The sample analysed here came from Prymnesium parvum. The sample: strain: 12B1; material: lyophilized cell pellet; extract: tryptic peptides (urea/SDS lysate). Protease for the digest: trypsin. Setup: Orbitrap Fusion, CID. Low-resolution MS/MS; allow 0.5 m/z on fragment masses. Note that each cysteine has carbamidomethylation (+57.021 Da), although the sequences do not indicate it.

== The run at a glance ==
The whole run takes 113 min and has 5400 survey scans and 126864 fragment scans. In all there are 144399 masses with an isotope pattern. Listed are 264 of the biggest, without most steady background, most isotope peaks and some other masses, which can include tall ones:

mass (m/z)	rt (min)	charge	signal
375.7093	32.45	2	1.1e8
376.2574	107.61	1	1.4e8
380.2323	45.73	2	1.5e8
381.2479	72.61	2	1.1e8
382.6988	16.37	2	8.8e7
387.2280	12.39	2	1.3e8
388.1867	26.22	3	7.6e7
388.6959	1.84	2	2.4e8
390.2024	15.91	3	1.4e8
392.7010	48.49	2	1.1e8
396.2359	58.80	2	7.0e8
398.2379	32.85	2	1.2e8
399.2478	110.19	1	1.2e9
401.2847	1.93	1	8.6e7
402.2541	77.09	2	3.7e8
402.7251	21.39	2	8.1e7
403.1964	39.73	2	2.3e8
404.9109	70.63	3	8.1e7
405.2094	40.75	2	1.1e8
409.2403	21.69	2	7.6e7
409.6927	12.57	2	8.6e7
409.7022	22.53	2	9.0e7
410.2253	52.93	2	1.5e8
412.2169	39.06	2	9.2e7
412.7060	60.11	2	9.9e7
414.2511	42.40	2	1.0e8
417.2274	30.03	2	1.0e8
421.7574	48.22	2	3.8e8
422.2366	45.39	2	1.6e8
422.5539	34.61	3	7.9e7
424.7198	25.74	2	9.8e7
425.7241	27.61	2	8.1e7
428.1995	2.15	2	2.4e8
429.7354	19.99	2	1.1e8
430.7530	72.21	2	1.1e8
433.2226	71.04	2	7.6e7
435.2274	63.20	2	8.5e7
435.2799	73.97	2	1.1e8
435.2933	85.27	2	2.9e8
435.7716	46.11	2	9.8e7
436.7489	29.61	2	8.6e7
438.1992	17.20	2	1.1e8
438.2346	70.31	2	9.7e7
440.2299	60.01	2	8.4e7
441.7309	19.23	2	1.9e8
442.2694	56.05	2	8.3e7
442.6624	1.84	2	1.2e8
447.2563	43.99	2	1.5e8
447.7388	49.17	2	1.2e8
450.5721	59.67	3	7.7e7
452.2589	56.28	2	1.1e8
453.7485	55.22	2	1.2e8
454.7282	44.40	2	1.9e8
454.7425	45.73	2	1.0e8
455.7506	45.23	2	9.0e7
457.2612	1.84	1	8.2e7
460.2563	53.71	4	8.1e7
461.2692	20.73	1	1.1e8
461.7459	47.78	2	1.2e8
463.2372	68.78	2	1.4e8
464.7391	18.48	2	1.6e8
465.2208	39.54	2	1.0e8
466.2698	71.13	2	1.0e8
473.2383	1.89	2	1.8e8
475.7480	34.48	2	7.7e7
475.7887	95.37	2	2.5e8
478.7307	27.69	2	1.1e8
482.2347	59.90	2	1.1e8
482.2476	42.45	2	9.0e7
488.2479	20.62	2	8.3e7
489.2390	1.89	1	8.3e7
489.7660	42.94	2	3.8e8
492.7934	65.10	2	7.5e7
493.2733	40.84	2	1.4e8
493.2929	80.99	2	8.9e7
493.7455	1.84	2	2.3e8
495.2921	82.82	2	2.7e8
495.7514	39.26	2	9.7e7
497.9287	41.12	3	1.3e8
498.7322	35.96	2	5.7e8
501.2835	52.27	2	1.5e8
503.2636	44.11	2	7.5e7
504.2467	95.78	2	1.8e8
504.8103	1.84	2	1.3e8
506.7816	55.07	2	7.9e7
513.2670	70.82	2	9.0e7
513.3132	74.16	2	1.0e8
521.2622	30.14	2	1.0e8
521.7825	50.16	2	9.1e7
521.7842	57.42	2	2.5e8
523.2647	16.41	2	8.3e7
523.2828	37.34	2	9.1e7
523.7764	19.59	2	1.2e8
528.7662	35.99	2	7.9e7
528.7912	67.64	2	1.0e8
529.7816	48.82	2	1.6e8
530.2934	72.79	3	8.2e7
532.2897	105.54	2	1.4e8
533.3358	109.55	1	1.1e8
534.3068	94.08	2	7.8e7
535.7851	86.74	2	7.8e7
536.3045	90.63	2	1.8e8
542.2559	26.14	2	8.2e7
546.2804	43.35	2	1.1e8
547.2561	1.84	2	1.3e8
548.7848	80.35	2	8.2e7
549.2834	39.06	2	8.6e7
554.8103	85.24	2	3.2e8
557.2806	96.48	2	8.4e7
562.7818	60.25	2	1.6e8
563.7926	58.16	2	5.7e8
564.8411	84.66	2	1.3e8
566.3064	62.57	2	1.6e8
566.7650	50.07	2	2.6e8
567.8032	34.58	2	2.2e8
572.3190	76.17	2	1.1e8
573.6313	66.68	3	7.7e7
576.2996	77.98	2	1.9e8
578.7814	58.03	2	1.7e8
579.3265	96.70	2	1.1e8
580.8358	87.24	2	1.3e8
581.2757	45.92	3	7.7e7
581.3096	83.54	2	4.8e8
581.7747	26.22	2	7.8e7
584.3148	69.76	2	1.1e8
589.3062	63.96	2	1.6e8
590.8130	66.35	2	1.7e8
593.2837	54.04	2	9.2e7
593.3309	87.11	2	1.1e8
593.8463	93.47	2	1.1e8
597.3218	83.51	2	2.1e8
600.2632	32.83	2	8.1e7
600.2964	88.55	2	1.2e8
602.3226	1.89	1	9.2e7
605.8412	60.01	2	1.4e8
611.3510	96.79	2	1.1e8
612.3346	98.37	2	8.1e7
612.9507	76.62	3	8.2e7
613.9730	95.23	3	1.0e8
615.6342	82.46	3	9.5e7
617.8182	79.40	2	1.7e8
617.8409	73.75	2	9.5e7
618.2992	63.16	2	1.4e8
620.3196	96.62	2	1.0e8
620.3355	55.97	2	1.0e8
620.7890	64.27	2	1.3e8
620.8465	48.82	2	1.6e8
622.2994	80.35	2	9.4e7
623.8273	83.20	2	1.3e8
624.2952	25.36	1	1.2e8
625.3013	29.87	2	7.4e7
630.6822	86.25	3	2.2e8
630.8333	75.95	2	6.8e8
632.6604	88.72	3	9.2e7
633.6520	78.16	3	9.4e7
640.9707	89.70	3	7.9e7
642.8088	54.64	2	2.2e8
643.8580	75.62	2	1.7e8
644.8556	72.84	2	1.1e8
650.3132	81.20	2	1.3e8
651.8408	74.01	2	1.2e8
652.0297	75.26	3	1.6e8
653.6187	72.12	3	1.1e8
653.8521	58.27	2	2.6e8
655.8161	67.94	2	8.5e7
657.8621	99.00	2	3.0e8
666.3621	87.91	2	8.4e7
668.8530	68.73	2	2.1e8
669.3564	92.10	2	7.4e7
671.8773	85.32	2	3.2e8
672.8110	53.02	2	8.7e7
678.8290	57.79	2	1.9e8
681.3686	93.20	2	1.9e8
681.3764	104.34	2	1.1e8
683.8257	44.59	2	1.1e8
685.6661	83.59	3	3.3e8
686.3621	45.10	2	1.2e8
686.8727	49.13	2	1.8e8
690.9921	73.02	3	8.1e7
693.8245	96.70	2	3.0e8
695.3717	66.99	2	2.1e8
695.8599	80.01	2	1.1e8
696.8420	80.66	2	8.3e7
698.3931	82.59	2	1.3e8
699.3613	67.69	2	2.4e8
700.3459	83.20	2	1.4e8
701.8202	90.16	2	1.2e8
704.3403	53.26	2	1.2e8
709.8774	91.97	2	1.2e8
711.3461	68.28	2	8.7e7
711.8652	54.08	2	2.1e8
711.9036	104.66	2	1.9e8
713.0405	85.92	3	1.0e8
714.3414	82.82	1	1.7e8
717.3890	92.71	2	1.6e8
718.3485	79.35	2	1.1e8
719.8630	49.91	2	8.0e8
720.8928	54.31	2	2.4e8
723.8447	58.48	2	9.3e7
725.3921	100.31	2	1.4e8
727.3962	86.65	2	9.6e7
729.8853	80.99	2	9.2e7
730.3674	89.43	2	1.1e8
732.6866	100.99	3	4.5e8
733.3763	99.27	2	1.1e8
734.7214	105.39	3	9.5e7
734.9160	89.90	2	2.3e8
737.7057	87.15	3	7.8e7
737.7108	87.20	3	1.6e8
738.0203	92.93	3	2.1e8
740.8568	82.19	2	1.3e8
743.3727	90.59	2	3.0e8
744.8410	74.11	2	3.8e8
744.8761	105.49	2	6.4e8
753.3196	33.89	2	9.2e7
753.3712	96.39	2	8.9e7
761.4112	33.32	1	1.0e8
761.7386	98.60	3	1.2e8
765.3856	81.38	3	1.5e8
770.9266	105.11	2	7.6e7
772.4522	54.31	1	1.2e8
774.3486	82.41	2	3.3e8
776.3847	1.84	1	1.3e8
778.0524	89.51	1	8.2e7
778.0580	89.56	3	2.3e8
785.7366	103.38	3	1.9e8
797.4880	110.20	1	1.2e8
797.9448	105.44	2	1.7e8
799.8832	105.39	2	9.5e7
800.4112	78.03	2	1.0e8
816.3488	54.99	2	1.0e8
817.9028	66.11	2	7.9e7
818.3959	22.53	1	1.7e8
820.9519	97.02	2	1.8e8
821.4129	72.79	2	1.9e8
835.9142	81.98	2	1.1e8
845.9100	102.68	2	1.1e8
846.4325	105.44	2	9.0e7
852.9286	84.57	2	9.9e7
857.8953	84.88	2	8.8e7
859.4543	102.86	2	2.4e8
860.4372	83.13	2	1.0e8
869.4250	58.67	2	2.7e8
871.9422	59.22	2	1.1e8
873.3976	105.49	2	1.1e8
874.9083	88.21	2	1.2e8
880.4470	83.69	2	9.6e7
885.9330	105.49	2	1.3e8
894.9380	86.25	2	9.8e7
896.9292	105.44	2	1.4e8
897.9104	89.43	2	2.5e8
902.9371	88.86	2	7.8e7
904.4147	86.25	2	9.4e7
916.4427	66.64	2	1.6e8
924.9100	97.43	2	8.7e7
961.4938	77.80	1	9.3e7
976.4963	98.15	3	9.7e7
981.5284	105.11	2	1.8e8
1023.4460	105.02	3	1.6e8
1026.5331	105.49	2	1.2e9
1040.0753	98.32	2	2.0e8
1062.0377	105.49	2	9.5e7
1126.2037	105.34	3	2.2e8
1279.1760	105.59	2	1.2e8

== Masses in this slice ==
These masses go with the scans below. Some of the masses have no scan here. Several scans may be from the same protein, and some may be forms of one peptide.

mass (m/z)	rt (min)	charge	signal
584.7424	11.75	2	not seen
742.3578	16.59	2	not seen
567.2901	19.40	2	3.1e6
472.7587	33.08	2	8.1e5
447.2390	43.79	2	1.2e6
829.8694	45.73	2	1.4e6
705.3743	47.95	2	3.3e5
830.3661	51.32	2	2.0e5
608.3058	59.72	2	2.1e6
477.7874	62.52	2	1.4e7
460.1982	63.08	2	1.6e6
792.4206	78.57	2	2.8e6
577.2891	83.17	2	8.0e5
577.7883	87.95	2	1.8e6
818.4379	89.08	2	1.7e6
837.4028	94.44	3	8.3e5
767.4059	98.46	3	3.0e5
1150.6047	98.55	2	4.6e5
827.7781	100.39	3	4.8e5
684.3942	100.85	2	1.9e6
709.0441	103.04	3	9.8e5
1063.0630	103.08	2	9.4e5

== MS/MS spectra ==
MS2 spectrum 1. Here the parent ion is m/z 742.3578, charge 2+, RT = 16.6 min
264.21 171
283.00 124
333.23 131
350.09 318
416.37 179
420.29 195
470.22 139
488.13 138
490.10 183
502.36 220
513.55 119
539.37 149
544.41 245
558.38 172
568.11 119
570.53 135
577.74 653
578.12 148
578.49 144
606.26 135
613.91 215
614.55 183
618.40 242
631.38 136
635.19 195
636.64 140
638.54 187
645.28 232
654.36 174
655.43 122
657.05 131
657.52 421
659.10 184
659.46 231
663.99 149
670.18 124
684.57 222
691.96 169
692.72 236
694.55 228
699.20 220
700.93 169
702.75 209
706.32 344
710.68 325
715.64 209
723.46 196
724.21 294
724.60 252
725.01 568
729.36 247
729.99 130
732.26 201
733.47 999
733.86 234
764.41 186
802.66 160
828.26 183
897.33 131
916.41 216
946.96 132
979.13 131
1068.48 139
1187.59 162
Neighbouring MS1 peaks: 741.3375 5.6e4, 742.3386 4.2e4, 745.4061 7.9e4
Annotation: y3 +IQR = 416.37, y4 +Q = 544.41, y5 +D = 659.46, y7 +EK = 916.41, y9²⁺ +HT = 577.74, b5 = 568.11, b9 = 1068.48, prec-H2O²⁺ = 733.47
Rank 1: DVDHTEKDQIQR (prob. 0.98)
Protein: Dynein intermediate chain (AB1Y20_017405, A0AB34JN29)

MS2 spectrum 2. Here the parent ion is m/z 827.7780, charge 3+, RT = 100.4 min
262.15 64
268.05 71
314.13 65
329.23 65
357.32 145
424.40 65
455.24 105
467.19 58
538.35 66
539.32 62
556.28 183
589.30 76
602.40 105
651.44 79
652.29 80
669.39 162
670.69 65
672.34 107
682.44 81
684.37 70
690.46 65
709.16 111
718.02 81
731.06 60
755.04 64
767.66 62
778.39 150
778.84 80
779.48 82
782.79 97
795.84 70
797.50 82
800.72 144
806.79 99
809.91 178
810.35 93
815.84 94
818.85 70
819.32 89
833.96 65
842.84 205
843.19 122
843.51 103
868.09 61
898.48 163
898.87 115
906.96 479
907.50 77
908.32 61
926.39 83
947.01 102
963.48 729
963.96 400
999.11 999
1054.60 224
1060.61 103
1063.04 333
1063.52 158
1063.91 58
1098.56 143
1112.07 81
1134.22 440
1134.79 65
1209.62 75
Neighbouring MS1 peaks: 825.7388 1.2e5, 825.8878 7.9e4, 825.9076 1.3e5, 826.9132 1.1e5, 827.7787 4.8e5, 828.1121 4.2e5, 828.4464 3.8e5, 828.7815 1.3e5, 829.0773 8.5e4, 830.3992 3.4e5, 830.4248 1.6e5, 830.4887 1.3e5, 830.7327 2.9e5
Annotation: y2 +DK = 262.15, y5 +VKL = 602.40, y10 = 1060.61, y14²⁺ = 778.39, y15²⁺ +E = 842.84, y16²⁺ +Q = 906.96, y17²⁺ +L = 963.48, y18²⁺ +A = 999.11, y19²⁺ +Q = 1063.04, y19³⁺ = 709.16, y20²⁺ +A = 1098.56, y21²⁺ +A = 1134.22, b4 = 357.32, b6 +QA = 556.28, b7 +L = 669.39, b8 +Q = 797.50, b9 +E = 926.39, b11 +PW = 1209.62, y15-H2O²⁺ = 833.96, b5-H2O = 467.19, b6-H2O = 538.35, b7-H2O = 651.44, b14-H2O²⁺ = 731.06, a4 = 329.23
Rank 1: LTAAQALQEPWIVGQGTDVKLDK (prob. 0.99)
Protein: Protein kinase domain-containing protein (AB1Y20_006293, A0AB34J465)

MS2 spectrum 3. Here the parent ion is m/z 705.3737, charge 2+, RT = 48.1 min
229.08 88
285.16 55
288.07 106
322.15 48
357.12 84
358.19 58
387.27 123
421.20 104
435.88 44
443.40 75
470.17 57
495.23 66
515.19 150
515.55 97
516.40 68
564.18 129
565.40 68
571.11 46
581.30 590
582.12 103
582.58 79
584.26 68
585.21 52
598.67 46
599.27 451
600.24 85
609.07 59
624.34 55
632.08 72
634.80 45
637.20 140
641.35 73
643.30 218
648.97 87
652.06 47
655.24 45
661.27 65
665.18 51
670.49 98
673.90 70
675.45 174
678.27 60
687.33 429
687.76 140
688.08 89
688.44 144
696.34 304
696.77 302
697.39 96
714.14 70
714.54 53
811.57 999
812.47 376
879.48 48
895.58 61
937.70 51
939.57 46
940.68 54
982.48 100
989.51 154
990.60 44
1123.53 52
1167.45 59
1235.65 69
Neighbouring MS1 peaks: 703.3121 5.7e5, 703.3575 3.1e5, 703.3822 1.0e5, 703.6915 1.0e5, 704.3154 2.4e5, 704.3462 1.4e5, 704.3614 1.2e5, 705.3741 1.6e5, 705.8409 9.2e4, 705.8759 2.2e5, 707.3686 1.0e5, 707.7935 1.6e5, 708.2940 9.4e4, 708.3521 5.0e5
Annotation: y2 +LR = 288.07, y3 +V = 387.27, y4 +Q = 515.19, y5 +Q = 643.30, y6 +A = 714.54, y7 +P = 811.57, y8 +Q = 939.57, b3 +EIN = 357.12, b5 +NQ = 599.27, b8 +PAQ = 895.58, b11 +QVL = 1235.65, b5-H2O = 581.30, b6-H2O = 678.27, prec-H2O²⁺ = 696.77, b5 M+1 = 600.24, y7 M+1 = 812.47
Rank 1: EINNQPAQQVLR (prob. 0.99)
Protein: TIR domain-containing protein (AB1Y20_007823, A0AB34IV14)

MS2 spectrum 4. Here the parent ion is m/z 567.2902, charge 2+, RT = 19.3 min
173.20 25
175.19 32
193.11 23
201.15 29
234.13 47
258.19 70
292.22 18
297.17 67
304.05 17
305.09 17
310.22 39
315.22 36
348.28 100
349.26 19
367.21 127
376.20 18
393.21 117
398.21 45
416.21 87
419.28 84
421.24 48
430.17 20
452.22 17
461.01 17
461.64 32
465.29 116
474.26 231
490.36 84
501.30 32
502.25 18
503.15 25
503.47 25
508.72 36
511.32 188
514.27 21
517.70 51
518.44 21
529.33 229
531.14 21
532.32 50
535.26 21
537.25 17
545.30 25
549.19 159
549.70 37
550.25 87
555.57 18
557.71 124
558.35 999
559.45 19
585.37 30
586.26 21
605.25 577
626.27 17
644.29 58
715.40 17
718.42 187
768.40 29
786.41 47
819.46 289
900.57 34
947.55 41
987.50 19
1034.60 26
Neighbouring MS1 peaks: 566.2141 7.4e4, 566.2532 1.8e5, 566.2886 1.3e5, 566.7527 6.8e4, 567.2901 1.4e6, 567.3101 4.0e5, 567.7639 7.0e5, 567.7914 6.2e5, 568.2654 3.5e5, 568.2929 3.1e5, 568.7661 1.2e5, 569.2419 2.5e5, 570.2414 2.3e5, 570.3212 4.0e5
Annotation: y2 +SK = 234.13, y3 +N = 348.28, y4 +A = 419.28, y5 +A = 490.36, y6 +D = 605.25, y7 +I = 718.42, y8 +T = 819.46, y9 +Q = 947.55, y9²⁺ = 474.26, y10 +S = 1034.60, b3 +VSQ = 315.22, b4 +T = 416.21, b5 +I = 529.33, b6 +D = 644.29, b7 +A = 715.40, b8 +A = 786.41, b9 +N = 900.57, b10 +S = 987.50, y9-H2O²⁺ = 465.29, b3-H2O = 297.17, b4-H2O = 398.21, b5-H2O = 511.32, b8-H2O = 768.40, a5 = 501.30, prec-H2O²⁺ = 558.35
Rank 1: VSQTIDAANSK (prob. 0.99)
Protein: Plastid lipid-associated protein/fibrillin conserved domain-containing protein (AB1Y20_001376, A0AB34K7J2)

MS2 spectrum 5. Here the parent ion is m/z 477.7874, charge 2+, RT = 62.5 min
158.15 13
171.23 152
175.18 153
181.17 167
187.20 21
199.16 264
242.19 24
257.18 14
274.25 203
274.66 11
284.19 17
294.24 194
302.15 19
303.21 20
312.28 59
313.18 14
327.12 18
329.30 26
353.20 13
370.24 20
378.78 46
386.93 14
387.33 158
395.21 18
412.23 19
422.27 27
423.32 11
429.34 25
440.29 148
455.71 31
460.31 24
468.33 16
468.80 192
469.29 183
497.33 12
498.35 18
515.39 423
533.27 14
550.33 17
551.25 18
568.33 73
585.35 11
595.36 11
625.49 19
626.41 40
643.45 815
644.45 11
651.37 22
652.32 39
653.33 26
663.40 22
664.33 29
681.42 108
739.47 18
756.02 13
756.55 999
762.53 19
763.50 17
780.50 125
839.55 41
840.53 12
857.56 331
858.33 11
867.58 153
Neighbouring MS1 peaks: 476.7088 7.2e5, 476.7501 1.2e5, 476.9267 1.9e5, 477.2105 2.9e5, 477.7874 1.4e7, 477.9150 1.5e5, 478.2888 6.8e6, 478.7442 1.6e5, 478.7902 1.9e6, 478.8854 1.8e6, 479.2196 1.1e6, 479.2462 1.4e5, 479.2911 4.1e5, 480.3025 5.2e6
Annotation: y1 +R = 175.18, y4 +VIK = 515.39, y7 +GSP = 756.55, y7²⁺ = 378.78, b2 +TP = 199.16, b5 +GSP = 440.29, b7 +VI = 652.32, b8 +K = 780.50, y6-H2O = 681.42, b2-H2O = 181.17, b5-H2O = 422.27, a2 = 171.23, prec-H2O²⁺ = 468.80
Rank 1: TPGSPVIKR (prob. 0.35); alternatively PTGSPVIKR (prob. 0.10); alternatively another sequence or form (prob. 0.55)
The order of two neighbouring residues is in doubt.
Protein: Uncharacterized protein (AB1Y20_005409, A0AB34J5W7), if the peptide is right

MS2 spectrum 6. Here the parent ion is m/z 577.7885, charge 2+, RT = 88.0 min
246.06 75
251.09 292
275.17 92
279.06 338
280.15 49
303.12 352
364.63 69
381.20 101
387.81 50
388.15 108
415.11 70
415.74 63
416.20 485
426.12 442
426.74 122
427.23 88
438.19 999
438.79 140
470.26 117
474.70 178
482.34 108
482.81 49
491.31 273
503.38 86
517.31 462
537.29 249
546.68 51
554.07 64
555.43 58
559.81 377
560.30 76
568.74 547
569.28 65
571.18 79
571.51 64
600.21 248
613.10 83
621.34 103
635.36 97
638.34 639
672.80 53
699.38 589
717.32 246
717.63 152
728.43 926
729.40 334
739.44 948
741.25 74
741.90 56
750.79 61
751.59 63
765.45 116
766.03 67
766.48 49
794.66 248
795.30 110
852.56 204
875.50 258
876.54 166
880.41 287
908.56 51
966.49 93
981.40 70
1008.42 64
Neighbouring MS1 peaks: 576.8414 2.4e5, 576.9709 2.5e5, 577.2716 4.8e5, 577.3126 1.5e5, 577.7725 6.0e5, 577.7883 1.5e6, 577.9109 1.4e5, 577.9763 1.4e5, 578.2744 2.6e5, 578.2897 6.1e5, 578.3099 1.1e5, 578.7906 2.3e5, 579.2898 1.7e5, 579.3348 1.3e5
Annotation: y3 +YQK = 438.19, y4 +V = 537.29, y5 +T = 638.34, y6 +T = 739.44, y7 +I = 852.56, y7²⁺ = 426.74, y8 +E = 981.40, y8²⁺ = 491.31, b2 +(ac)-ME = 303.12, b3 +I = 416.20, b4 +T = 517.31, b6 +TV = 717.32, b7 +Y = 880.41, b8 +Q = 1008.42, y5-NH3 = 621.34, b5-H2O = 600.21, b6-H2O = 699.38, a3 = 388.15, y2 or a2 = 275.17, prec-H2O²⁺ = 568.74
Rank 1: (ac)-MEITTVYQK (prob. 0.99)
Protein: Dynein intermediate chain (AB1Y20_017405, A0AB34JN29)

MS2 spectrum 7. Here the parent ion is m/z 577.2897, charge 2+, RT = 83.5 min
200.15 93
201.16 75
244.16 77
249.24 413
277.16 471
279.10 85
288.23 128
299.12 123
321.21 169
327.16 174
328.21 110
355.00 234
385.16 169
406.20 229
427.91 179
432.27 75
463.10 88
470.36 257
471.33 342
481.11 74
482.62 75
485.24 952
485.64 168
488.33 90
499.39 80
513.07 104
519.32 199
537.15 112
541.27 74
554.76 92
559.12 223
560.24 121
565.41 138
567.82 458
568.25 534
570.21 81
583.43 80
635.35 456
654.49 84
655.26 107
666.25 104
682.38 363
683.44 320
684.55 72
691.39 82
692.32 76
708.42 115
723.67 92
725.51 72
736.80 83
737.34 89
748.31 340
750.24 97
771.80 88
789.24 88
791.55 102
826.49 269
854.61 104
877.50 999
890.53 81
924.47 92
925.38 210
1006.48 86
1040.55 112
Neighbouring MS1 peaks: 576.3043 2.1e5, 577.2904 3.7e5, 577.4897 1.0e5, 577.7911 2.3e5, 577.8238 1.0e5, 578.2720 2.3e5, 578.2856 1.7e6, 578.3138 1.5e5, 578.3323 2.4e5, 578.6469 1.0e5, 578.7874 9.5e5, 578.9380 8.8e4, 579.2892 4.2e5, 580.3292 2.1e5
Annotation: y2 +PK = 244.16, y4 +DE = 488.33, y5 +F = 635.35, y6 +I = 748.31, y7 +E = 877.50, y8 +Y = 1040.55, b2 +LY = 277.16, b3 +E = 406.20, b4 +I = 519.32, b5 +F = 666.25, a2 = 249.24, prec-H2O²⁺ = 568.25
Rank 1: LYEIFDEPK (prob. 0.99)
Protein: Protein kinase domain-containing protein (AB1Y20_006293, A0AB34J465)

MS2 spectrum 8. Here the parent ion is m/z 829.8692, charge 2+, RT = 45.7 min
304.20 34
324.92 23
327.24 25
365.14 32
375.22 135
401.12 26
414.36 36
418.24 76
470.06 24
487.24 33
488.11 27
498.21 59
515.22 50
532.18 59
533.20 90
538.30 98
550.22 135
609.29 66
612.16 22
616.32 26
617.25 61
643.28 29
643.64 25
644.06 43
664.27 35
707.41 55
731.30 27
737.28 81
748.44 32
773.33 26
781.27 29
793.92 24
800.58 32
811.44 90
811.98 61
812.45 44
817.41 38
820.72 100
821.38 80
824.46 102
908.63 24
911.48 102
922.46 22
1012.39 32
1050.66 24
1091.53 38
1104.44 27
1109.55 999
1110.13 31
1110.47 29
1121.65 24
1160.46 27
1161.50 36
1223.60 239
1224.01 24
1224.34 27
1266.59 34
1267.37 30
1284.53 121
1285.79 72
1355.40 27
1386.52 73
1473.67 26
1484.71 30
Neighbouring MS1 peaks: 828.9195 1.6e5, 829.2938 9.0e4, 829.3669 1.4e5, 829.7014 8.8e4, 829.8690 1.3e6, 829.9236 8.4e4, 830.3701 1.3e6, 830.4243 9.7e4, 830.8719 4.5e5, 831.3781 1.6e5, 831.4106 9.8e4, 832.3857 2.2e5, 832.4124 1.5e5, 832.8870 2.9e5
Annotation: y2 +ER = 304.20, y3 +A = 375.22, y4 +Y = 538.30, y5 +A = 609.29, y6 +Q = 737.28, y7 +S = 824.46, y8 +S = 911.48, y9 +T = 1012.39, y10 +P = 1109.55, y11 +N = 1223.60, y13 +SY = 1473.67, b5 = 550.22, b7 +PT = 748.44, b9 +SS = 922.46, b11 +QA = 1121.65, b12 +Y = 1284.53, b14 +AE = 1484.71, y10-H2O = 1091.53, b4-H2O = 418.24, b5-H2O = 532.18, b5-NH3 = 533.20, b7-NH3 = 731.30, b8-H2O = 817.41, b11-NH3 = 1104.44, b12-H2O = 1266.59, prec-H2O²⁺ = 820.72
Rank 1: GQSYNPTSSQAYAER (prob. 0.99)
Protein: Plastid lipid-associated protein/fibrillin conserved domain-containing protein (AB1Y20_001376, A0AB34K7J2)

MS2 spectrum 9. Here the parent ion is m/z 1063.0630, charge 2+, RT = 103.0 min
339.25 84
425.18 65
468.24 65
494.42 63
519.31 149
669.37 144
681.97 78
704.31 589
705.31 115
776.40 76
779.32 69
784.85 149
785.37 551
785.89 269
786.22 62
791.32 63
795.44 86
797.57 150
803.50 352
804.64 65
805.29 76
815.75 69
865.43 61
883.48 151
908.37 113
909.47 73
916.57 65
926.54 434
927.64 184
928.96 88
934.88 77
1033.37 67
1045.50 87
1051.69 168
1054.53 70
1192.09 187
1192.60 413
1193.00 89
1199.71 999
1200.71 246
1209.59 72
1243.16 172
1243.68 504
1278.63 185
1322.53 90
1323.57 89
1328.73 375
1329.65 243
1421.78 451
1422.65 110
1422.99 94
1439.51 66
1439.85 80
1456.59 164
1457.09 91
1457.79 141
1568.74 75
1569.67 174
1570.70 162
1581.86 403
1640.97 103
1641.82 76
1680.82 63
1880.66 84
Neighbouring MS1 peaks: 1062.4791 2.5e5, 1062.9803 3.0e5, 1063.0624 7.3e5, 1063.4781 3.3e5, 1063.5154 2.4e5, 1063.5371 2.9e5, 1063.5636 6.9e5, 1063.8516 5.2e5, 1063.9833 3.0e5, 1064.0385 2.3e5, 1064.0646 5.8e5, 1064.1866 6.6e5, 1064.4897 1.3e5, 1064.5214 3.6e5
Relative to scan 2, the neutral mass is about 356.20 Da lighter. Recurring here: scan 2's b7, b8, b9 and b11. Shifted by that mass, divided by the ion's charge: that scan's y10 to 704.31 (y7 here), y17²⁺ to 785.37 (y14²⁺ here).
Annotation: y5 = 519.31, y7 +GQ = 704.31, y8 +V = 803.50, y9 +I = 916.57, y11 +PW = 1199.71, y12 +E = 1328.73, y14²⁺ +LQ = 785.37, y15 +A = 1640.97, b7 = 669.37, b8 +Q = 797.57, b9 +E = 926.54, b11 +PW = 1209.59, b13 +IV = 1421.78, y13-NH3 = 1439.85, y14-H2O²⁺ = 776.40, b4-H2O = 339.25, b5-NH3 = 468.24, b11-NH3 = 1192.60, y7 M+1 = 705.31, y8 M+1 = 804.64, b9 M+1 = 927.64, y11 M+1 = 1200.71, y12 M+1 = 1329.65, b13 M+1 = 1422.65, y15 M+1 = 1641.82
Rank 1: LTAAQALQEPWIVGQGTDVK (prob. 0.90)
Protein: Protein kinase domain-containing protein (AB1Y20_006293, A0AB34J465)

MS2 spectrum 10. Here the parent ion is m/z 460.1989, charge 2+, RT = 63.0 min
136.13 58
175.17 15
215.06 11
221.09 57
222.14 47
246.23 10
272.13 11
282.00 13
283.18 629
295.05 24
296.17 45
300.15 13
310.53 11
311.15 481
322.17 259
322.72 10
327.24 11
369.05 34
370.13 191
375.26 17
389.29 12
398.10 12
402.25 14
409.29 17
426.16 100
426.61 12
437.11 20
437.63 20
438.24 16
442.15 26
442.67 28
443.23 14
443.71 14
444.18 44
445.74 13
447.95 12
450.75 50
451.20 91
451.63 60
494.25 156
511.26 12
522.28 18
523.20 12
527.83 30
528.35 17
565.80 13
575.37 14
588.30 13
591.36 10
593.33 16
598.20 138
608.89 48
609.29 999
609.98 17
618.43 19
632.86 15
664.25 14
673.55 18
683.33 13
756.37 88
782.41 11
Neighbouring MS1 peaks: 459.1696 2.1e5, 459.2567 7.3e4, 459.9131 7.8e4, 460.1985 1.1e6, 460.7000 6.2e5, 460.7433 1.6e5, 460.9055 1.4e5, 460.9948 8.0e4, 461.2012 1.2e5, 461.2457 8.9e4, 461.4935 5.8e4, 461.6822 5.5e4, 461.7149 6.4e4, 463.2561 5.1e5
Annotation: y2 +FR = 322.17, y4 +GD = 494.25, y5 +D = 609.29, y6 +F = 756.37, b2 +YF = 311.15, b3 +D = 426.16, b5 +GD = 598.20, y5-H2O²⁺ = 296.17, a2 = 283.18, y6-H2O²⁺ or y6-NH3²⁺ = 370.13, prec-H2O²⁺ = 451.20
Rank 1: YFDGDFR (prob. 0.99)
Protein: Plastid lipid-associated protein/fibrillin conserved domain-containing protein (AB1Y20_001376, A0AB34K7J2)

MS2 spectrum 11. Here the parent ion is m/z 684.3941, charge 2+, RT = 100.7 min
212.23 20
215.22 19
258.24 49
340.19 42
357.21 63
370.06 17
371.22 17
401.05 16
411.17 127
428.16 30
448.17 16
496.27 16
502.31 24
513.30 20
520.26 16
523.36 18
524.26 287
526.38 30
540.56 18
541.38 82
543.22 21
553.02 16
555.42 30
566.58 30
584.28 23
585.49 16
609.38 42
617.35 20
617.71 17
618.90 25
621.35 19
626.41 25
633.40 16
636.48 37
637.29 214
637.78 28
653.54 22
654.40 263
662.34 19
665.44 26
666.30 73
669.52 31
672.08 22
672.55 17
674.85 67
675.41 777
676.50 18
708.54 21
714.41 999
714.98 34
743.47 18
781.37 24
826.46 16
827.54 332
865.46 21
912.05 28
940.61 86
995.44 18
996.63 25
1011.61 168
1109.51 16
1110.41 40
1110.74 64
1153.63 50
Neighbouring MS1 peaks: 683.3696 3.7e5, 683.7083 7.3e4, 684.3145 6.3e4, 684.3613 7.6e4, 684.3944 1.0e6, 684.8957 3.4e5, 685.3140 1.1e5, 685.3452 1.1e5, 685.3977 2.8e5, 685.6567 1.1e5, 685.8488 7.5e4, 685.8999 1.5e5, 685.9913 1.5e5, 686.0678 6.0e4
Annotation: y4 = 502.31, y5 +D = 617.35, y6 +P = 714.41, y7 +I = 827.54, y8 +L = 940.61, y9 +A = 1011.61, y10 +V = 1110.74, b2 +QE = 258.24, b3 +V = 357.21, b4 +A = 428.16, b5 +L = 541.38, b6 +I = 654.40, b3-NH3 = 340.19, b4-NH3 = 411.17, b5-NH3 = 524.26, b6-H2O = 636.48, b6-NH3 = 637.29, a5 = 513.30, a6 = 626.41, prec-H2O²⁺ = 675.41
Rank 1: QEVALIPDTLLR (prob. 0.99)
Protein: Uncharacterized protein (AB1Y20_011270, A0AB34IP31)

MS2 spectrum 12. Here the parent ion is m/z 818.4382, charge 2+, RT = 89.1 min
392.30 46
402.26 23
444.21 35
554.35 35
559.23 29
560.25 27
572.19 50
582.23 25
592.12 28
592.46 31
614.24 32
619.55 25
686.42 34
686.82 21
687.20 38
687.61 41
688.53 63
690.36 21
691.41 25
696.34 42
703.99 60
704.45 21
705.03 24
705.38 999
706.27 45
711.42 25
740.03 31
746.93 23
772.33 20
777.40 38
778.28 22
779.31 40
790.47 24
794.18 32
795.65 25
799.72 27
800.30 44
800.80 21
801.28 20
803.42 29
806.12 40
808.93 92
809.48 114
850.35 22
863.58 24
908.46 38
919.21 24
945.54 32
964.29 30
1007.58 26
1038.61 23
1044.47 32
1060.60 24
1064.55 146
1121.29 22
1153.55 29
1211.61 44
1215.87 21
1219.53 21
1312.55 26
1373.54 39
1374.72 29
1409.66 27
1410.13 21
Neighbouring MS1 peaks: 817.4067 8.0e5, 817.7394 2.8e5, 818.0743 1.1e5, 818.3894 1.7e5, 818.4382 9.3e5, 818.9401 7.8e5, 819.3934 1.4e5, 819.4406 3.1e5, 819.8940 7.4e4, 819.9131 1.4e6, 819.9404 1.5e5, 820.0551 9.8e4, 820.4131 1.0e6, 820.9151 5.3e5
Annotation: y4 = 392.30, y6 +TV = 592.46, y7 +V = 691.41, y8 +V = 790.47, y10 +GC = 1007.58, y11 +G = 1064.55, y12 +F = 1211.61, y14 +PT = 1409.66, y14²⁺ = 705.38, b7 = 686.42, b9 +CV = 945.54, b10 +V = 1044.47, b5-H2O = 554.35, prec-H2O²⁺ = 809.48
Rank 1: LLPTFGGCVVTVSSAK (prob. 0.99)
Protein: Plastid lipid-associated protein/fibrillin conserved domain-containing protein (AB1Y20_001376, A0AB34K7J2)

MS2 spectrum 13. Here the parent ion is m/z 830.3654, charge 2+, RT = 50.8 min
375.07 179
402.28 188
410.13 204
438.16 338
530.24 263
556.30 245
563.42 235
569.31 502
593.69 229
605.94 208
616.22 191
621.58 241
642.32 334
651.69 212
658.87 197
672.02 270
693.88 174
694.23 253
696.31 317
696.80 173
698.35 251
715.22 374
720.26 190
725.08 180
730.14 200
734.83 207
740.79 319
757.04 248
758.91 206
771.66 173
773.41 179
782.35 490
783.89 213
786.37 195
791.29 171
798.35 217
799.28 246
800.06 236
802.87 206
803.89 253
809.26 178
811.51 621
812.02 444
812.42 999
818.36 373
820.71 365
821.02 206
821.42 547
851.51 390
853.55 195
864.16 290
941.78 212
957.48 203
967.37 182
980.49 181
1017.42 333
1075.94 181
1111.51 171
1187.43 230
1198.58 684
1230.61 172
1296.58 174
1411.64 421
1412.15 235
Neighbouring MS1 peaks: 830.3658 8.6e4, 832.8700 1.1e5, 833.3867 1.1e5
Annotation: y4 = 402.28, y6 +GA = 530.24, y9 +YSA = 851.51, y10 +E = 980.49, y11 +M = 1111.51, y11²⁺ = 556.30, y12 +S = 1198.58, y15 +GGV = 1411.64, b8 = 809.26, b12 = 1187.43, b8-H2O = 791.29, prec-H2O²⁺ = 821.42
Rank 1: TM(ox)GGVSMEYSAGAGPTK (prob. 0.99)
Protein: Dynein intermediate chain (AB1Y20_017405, A0AB34JN29)

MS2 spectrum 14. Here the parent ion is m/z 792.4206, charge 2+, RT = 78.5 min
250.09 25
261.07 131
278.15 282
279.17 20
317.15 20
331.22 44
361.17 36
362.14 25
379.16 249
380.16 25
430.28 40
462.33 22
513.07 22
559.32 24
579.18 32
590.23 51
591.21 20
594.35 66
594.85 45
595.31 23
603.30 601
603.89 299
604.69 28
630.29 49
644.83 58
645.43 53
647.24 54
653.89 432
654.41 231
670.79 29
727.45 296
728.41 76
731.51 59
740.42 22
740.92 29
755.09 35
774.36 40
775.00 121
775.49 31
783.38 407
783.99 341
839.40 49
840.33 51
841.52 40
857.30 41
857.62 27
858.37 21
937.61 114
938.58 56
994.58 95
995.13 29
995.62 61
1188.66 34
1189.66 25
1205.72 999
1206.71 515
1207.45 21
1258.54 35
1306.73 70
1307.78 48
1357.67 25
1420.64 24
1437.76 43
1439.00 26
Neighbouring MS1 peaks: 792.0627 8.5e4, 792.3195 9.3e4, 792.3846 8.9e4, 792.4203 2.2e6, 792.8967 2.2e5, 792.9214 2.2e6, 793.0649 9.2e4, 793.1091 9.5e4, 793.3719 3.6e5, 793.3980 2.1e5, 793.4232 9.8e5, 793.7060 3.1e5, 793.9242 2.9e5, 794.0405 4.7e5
Annotation: y3 +AIK = 331.22, y4 +V = 430.28, y5 +E = 559.32, y7 +PA = 727.45, y9 +PI = 937.61, y10 +G = 994.58, y12 +PN = 1205.72, y12²⁺ = 603.30, y13²⁺ +T = 653.89, b2 +NY = 278.15, b3 +T = 379.16, b5 +PN = 590.23, b6 +G = 647.24, b8 +PI = 857.30, b14 = 1437.76, y12-NH3 = 1188.66, b2-NH3 = 261.07, b3-H2O = 361.17, b8-H2O = 839.40, b8-NH3 = 840.33, b14-NH3 = 1420.64, a2 = 250.09, prec-H2O²⁺ = 783.38, b3 M+1 = 380.16, b5 M+1 = 591.21, y7 M+1 = 728.41, y9 M+1 = 938.58, y12-NH3 M+1 = 1189.66, y12 M+1 = 1206.71
Rank 1: NYTPNGPIPAEVAIK (prob. 0.99)
Protein: Protein kinase domain-containing protein (AB1Y20_006293, A0AB34J465)

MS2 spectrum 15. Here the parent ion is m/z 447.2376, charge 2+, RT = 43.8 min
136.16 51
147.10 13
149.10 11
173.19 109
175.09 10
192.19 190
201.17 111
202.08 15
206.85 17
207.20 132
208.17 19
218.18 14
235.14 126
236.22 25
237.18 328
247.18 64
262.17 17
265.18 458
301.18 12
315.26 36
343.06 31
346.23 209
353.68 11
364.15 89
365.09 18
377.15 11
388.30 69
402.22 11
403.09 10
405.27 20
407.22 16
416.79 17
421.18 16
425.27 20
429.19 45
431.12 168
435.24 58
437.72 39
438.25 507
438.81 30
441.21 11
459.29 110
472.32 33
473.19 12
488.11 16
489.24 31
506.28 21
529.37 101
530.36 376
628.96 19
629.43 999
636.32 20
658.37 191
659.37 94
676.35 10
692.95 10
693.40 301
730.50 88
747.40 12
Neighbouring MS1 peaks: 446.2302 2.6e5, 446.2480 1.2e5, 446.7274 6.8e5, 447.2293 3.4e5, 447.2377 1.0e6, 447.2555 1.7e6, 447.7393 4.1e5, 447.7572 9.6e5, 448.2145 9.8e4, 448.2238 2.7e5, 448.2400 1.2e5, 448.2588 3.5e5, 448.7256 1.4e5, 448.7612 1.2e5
Annotation: y3 +KAQ = 346.23, y4 +L = 459.29, y5 +A = 530.36, b2 +FS = 235.14, b3 +E = 364.15, b4 +A = 435.24, y2-NH3 = 201.17, b6-H2O = 658.37, a2 = 207.20, prec-H2O²⁺ = 438.25, b3 M+1 = 365.09
Rank 1: FSEALKAQ (prob. 0.99)
Protein: Uncharacterized protein (AB1Y20_005409, A0AB34J5W7)

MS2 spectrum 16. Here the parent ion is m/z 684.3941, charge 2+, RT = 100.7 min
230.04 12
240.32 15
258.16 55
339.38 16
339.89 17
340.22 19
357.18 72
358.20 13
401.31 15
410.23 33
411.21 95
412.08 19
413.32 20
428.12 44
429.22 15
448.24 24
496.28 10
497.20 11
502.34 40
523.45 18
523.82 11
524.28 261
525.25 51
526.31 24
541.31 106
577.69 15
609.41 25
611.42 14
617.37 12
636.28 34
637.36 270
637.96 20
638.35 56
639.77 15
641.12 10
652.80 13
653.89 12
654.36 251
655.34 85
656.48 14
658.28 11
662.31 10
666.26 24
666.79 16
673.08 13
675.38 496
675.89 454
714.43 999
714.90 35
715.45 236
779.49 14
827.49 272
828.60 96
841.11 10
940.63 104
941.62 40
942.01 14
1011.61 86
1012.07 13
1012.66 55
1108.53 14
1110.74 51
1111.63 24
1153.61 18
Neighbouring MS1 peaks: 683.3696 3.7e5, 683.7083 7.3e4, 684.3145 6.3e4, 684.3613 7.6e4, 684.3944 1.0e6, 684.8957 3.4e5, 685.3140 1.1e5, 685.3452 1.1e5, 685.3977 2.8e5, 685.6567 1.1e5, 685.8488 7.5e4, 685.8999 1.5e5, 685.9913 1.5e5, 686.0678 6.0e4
Same precursor as scan 11 and at about the same time. Recurring here: that scan's b5, b6, y4, y6, y7, y8, y9 and y10.
Annotation: y4 = 502.34, y6 +PD = 714.43, y7 +I = 827.49, y8 +L = 940.63, y9 +A = 1011.61, y10 +V = 1110.74, b2 +QE = 258.16, b3 +V = 357.18, b4 +A = 428.12, b5 +L = 541.31, b6 +I = 654.36, b4-H2O = 410.23, b4-NH3 = 411.21, b5-NH3 = 524.28, b6-H2O = 636.28, b6-NH3 = 637.36, prec-H2O²⁺ = 675.38, b3 M+1 = 358.20, b4-NH3 M+1 = 412.08, b4 M+1 = 429.22, b5-NH3 M+1 = 525.25, b6 M+1 = 655.34, y7 M+1 = 828.60, y8 M+1 = 941.62, y10 M+1 = 1111.63
Rank 1: QEVALIPDTLLR (prob. 0.99)
Protein: Uncharacterized protein (AB1Y20_011270, A0AB34IP31)

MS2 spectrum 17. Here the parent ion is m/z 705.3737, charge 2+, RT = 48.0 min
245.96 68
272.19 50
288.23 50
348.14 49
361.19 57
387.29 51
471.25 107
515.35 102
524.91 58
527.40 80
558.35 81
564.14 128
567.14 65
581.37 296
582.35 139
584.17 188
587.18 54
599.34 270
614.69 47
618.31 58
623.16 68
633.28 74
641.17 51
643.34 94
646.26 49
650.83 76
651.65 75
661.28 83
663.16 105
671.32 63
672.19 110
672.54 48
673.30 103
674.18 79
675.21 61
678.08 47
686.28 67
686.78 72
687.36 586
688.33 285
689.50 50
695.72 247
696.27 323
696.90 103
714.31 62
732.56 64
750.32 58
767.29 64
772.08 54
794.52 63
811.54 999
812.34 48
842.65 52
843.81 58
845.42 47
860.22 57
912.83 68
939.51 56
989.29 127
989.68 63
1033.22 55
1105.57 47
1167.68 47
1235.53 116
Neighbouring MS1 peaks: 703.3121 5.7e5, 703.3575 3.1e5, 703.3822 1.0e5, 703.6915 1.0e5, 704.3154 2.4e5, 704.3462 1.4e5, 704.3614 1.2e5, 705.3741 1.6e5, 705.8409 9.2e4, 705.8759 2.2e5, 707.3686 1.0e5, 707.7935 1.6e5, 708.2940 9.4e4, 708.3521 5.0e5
Same precursor as scan 3 and at about the same time. Recurring here: scan 3's b5, b11, y2, y3, y4, y5, y7 and y8.
Annotation: y2 +LR = 288.23, y3 +V = 387.29, y4 +Q = 515.35, y5 +Q = 643.34, y7 +PA = 811.54, y8 +Q = 939.51, y9²⁺ +N = 527.40, y10 +N = 1167.68, b4 = 471.25, b5 +Q = 599.34, b7 +PA = 767.29, b11 = 1235.53, y7-NH3 = 794.52, b5-H2O = 581.37, b7-NH3 = 750.32, b10-NH3 = 1105.57, y7 M+1 = 812.34
Rank 1: EINNQPAQQVLR (prob. 0.99)
Protein: TIR domain-containing protein (AB1Y20_007823, A0AB34IV14)

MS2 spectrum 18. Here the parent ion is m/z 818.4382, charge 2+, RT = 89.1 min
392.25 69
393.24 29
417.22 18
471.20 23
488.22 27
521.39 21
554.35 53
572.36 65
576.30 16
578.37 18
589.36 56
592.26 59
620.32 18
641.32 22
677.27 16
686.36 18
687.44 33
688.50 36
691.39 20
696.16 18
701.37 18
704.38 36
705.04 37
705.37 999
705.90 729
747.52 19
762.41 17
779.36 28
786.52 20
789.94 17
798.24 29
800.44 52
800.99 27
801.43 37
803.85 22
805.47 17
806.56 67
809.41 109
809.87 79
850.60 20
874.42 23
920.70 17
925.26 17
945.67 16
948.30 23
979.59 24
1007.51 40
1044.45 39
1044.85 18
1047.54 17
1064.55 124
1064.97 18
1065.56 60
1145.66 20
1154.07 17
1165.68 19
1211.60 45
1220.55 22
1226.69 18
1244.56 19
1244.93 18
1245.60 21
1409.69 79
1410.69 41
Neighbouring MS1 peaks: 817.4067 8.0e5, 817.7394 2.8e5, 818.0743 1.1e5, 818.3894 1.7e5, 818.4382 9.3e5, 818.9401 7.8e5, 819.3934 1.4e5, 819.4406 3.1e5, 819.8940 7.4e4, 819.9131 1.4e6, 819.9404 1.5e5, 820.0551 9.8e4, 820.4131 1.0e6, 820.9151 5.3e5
The same precursor as scan 12 and at about the same time. The peaks in common include that scan's y4, y6, y7, y10, y11, y12, y14 and y14²⁺.
Annotation: y4 = 392.25, y6 +TV = 592.26, y7 +V = 691.39, y10 +GCV = 1007.51, y11 +G = 1064.55, y12 +F = 1211.60, y14 +PT = 1409.69, y14²⁺ = 705.37, b5 = 572.36, b10 = 1044.45, b11 +T = 1145.66, b5-H2O = 554.35, b12-H2O = 1226.69, prec-H2O²⁺ = 809.41, y14 M+1 = 1410.69
Rank 1: LLPTFGGCVVTVSSAK (prob. 0.99)
Protein: Plastid lipid-associated protein/fibrillin conserved domain-containing protein (AB1Y20_001376, A0AB34K7J2)

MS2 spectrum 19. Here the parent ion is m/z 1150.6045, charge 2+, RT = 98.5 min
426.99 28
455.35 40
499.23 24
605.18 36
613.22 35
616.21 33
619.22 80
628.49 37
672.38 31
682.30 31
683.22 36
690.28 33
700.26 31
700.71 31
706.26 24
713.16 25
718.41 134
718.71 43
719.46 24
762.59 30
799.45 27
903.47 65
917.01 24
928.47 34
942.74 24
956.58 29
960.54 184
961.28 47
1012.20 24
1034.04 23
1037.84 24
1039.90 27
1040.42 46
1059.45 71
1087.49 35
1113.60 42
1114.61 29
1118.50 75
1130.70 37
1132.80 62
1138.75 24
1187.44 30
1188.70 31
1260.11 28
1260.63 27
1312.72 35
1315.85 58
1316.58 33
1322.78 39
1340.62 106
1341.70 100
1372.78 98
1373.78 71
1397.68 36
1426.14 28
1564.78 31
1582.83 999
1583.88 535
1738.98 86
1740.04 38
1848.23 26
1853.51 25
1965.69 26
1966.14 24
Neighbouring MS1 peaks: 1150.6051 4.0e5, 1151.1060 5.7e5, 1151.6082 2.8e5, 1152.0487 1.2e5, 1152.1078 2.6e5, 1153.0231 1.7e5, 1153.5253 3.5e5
Annotation: y9 = 903.47, y10 +G = 960.54, y11 +V = 1059.45, y12 +A = 1130.70, y15 +GAG = 1315.85, y16 +G = 1372.78, y18 +PL = 1582.83, y20 +GV = 1738.98, b6 = 619.22, b7 +V = 718.41, b9 +PL = 928.47, b15 = 1340.62, b16 +G = 1397.68, b22 = 1966.14, y18-H2O = 1564.78, b15-H2O = 1322.78, a15 = 1312.72, b15 M+1 = 1341.70, y16 M+1 = 1373.78, y18 M+1 = 1583.88, y20 M+1 = 1740.04
Rank 1: FIDSVGVPLGGAGAVGPGTEALTSK (prob. 0.90)
Protein: Uncharacterized protein (AB1Y20_011270, A0AB34IP31)

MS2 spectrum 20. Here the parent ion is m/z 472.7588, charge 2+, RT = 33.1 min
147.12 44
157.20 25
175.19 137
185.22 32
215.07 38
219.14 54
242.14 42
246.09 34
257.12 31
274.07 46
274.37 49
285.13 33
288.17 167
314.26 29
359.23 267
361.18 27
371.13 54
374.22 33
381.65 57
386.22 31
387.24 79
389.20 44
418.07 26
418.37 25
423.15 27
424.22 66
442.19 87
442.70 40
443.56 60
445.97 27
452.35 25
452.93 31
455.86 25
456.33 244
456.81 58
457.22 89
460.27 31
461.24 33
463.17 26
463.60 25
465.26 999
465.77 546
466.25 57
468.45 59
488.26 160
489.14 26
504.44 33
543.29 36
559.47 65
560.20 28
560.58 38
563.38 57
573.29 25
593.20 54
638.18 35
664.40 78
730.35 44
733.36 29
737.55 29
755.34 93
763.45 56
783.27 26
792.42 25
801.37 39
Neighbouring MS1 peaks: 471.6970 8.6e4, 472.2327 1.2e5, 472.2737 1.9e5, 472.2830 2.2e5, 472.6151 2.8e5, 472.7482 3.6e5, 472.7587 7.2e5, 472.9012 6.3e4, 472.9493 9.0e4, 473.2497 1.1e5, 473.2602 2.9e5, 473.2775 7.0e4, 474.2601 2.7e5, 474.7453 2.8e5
Annotation: y1 +R = 175.19, y2 +L = 288.17, y3 +A = 359.23, y4 +E = 488.26, b4 = 285.13, b5 +T = 386.22, a4 = 257.12, y4 M+1 = 489.14
Rank 1: AAAATAEALR (prob. 0.60); alternatively EQQAVTIR (prob. 0.30)
More than one sequence is compatible with the scan.
Protein: Uncharacterized protein (AB1Y20_005409, A0AB34J5W7), if the peptide is right

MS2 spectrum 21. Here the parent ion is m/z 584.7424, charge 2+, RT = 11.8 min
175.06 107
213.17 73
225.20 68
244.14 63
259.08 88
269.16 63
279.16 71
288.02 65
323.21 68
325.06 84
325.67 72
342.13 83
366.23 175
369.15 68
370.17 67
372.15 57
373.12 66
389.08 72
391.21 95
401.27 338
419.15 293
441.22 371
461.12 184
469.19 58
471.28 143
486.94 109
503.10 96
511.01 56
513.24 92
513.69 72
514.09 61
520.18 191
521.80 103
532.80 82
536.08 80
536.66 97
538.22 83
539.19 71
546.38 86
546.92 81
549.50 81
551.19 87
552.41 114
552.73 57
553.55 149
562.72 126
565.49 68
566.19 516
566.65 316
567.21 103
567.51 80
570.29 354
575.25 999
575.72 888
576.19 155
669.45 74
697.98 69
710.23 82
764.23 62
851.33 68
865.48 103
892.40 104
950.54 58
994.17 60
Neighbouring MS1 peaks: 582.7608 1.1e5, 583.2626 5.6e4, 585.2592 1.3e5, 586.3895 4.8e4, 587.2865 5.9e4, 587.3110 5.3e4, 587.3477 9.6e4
Annotation: y1 +R = 175.06, y3 +HE = 441.22, y4 +E = 570.29, b2 +(pyro)-QT = 213.17, b3 +E = 342.13, b4 +E = 471.28, b7 +QEH = 865.48, b3-NH3 = 325.06, b6-H2O = 710.23, prec-H2O²⁺ = 575.25
Rank 1: (pyro)-QTEEQEHER (prob. 0.99)
Protein: Uncharacterized protein (AB1Y20_011270, A0AB34IP31)

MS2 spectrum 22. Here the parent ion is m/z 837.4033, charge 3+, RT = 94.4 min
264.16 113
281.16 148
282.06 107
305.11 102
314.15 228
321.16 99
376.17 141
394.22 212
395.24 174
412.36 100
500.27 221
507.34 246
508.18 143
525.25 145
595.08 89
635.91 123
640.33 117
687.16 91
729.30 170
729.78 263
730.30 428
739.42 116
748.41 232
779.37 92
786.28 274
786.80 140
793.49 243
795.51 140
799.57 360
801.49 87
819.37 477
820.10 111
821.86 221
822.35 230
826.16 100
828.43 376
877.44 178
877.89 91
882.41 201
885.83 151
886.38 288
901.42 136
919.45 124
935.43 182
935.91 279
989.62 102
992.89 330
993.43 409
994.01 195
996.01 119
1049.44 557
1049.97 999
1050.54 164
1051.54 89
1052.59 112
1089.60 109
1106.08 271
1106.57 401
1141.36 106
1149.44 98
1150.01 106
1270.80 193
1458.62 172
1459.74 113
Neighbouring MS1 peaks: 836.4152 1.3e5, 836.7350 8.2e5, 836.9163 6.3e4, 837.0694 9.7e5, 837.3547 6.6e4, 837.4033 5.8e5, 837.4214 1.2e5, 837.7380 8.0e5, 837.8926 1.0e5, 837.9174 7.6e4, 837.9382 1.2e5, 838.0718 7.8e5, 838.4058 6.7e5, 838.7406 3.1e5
Annotation: y12 = 1458.62, y12²⁺ = 730.30, y13²⁺ +I = 786.28, y14²⁺ +A = 822.35, y15²⁺ +Q = 886.38, y16²⁺ +V = 935.91, y17²⁺ +D = 993.43, y18²⁺ +L = 1049.97, y19²⁺ +I = 1106.08, y20²⁺ +S = 1150.01, b4 = 412.36, b5 +L = 525.25, b6 +D = 640.33, b7 +V = 739.42, b3-H2O = 281.16, b4-H2O = 394.22, b5-H2O = 507.34, y6 or b14²⁺ = 748.41, y12 M+1 = 1459.74
Rank 1: NPSILDVQAIPEMSEHEVN(deam)TER picked at isotope +1 (prob. 0.85); alternatively another sequence or form (prob. 0.15)
Protein: Dynein intermediate chain (AB1Y20_017405, A0AB34JN29)

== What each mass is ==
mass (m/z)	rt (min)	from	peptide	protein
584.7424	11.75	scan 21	(pyro)-QTEEQEHER	Uncharacterized protein (A0AB34IP31)
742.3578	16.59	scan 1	DVDHTEKDQIQR	Dynein intermediate chain (A0AB34JN29)
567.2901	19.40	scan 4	VSQTIDAANSK	Plastid lipid-associated protein/fibrillin conserved domain-containing protein (A0AB34K7J2)
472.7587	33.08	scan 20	AAAATAEALR (uncertain)	Uncharacterized protein (A0AB34J5W7), if the peptide is right
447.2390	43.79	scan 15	FSEALKAQ	Uncharacterized protein (A0AB34J5W7)
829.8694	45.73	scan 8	GQSYNPTSSQAYAER	Plastid lipid-associated protein/fibrillin conserved domain-containing protein (A0AB34K7J2)
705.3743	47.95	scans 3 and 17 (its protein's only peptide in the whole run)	EINNQPAQQVLR	TIR domain-containing protein (A0AB34IV14) (rests on one peptide)
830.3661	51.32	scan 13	TM(ox)GGVSMEYSAGAGPTK	Dynein intermediate chain (A0AB34JN29)
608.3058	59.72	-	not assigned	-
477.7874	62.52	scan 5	TPGSPVIKR (only a guess)	Uncharacterized protein (A0AB34J5W7), if the peptide is right
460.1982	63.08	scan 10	YFDGDFR	Plastid lipid-associated protein/fibrillin conserved domain-containing protein (A0AB34K7J2)
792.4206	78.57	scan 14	NYTPNGPIPAEVAIK	Protein kinase domain-containing protein (A0AB34J465)
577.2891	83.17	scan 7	LYEIFDEPK	Protein kinase domain-containing protein (A0AB34J465)
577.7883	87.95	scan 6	(ac)-MEITTVYQK	Dynein intermediate chain (A0AB34JN29)
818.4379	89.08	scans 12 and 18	LLPTFGGCVVTVSSAK	Plastid lipid-associated protein/fibrillin conserved domain-containing protein (A0AB34K7J2)
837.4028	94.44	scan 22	NPSILDVQAIPEMSEHEVN(deam)TER picked at isotope +1	Dynein intermediate chain (A0AB34JN29)
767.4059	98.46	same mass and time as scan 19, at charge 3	FIDSVGVPLGGAGAVGPGTEALTSK	Uncharacterized protein (A0AB34IP31)
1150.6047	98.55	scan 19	FIDSVGVPLGGAGAVGPGTEALTSK	Uncharacterized protein (A0AB34IP31)
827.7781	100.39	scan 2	LTAAQALQEPWIVGQGTDVKLDK	Protein kinase domain-containing protein (A0AB34J465)
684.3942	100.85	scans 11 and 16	QEVALIPDTLLR	Uncharacterized protein (A0AB34IP31)
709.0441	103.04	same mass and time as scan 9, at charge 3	LTAAQALQEPWIVGQGTDVK	Protein kinase domain-containing protein (A0AB34J465)
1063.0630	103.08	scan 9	LTAAQALQEPWIVGQGTDVK	Protein kinase domain-containing protein (A0AB34J465)

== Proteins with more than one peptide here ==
- Scans 1, 6, 13 and 22: 4 peptides of Dynein intermediate chain (AB1Y20_017405, A0AB34JN29). These scans cover residues 1-9, 46-67, 85-96 and 317-333 of its 567 residues.
- Scans 2, 7, 9 and 14: 4 peptides of Protein kinase domain-containing protein (AB1Y20_006293, A0AB34J465). These scans cover residues 44-58, 89-97 and 239-261 of its 301 residues.
- Scans 4, 8, 10, 12 and 18: 4 peptides of Plastid lipid-associated protein/fibrillin conserved domain-containing protein (AB1Y20_001376, A0AB34K7J2). These scans cover residues 59-73, 158-168, 191-206 and 274-280 of its 306 residues.
- Scans 11, 16, 19 and 21: 3 peptides of Uncharacterized protein (AB1Y20_011270, A0AB34IP31). These scans cover residues 93-101, 130-141 and 370-394 of its 426 residues.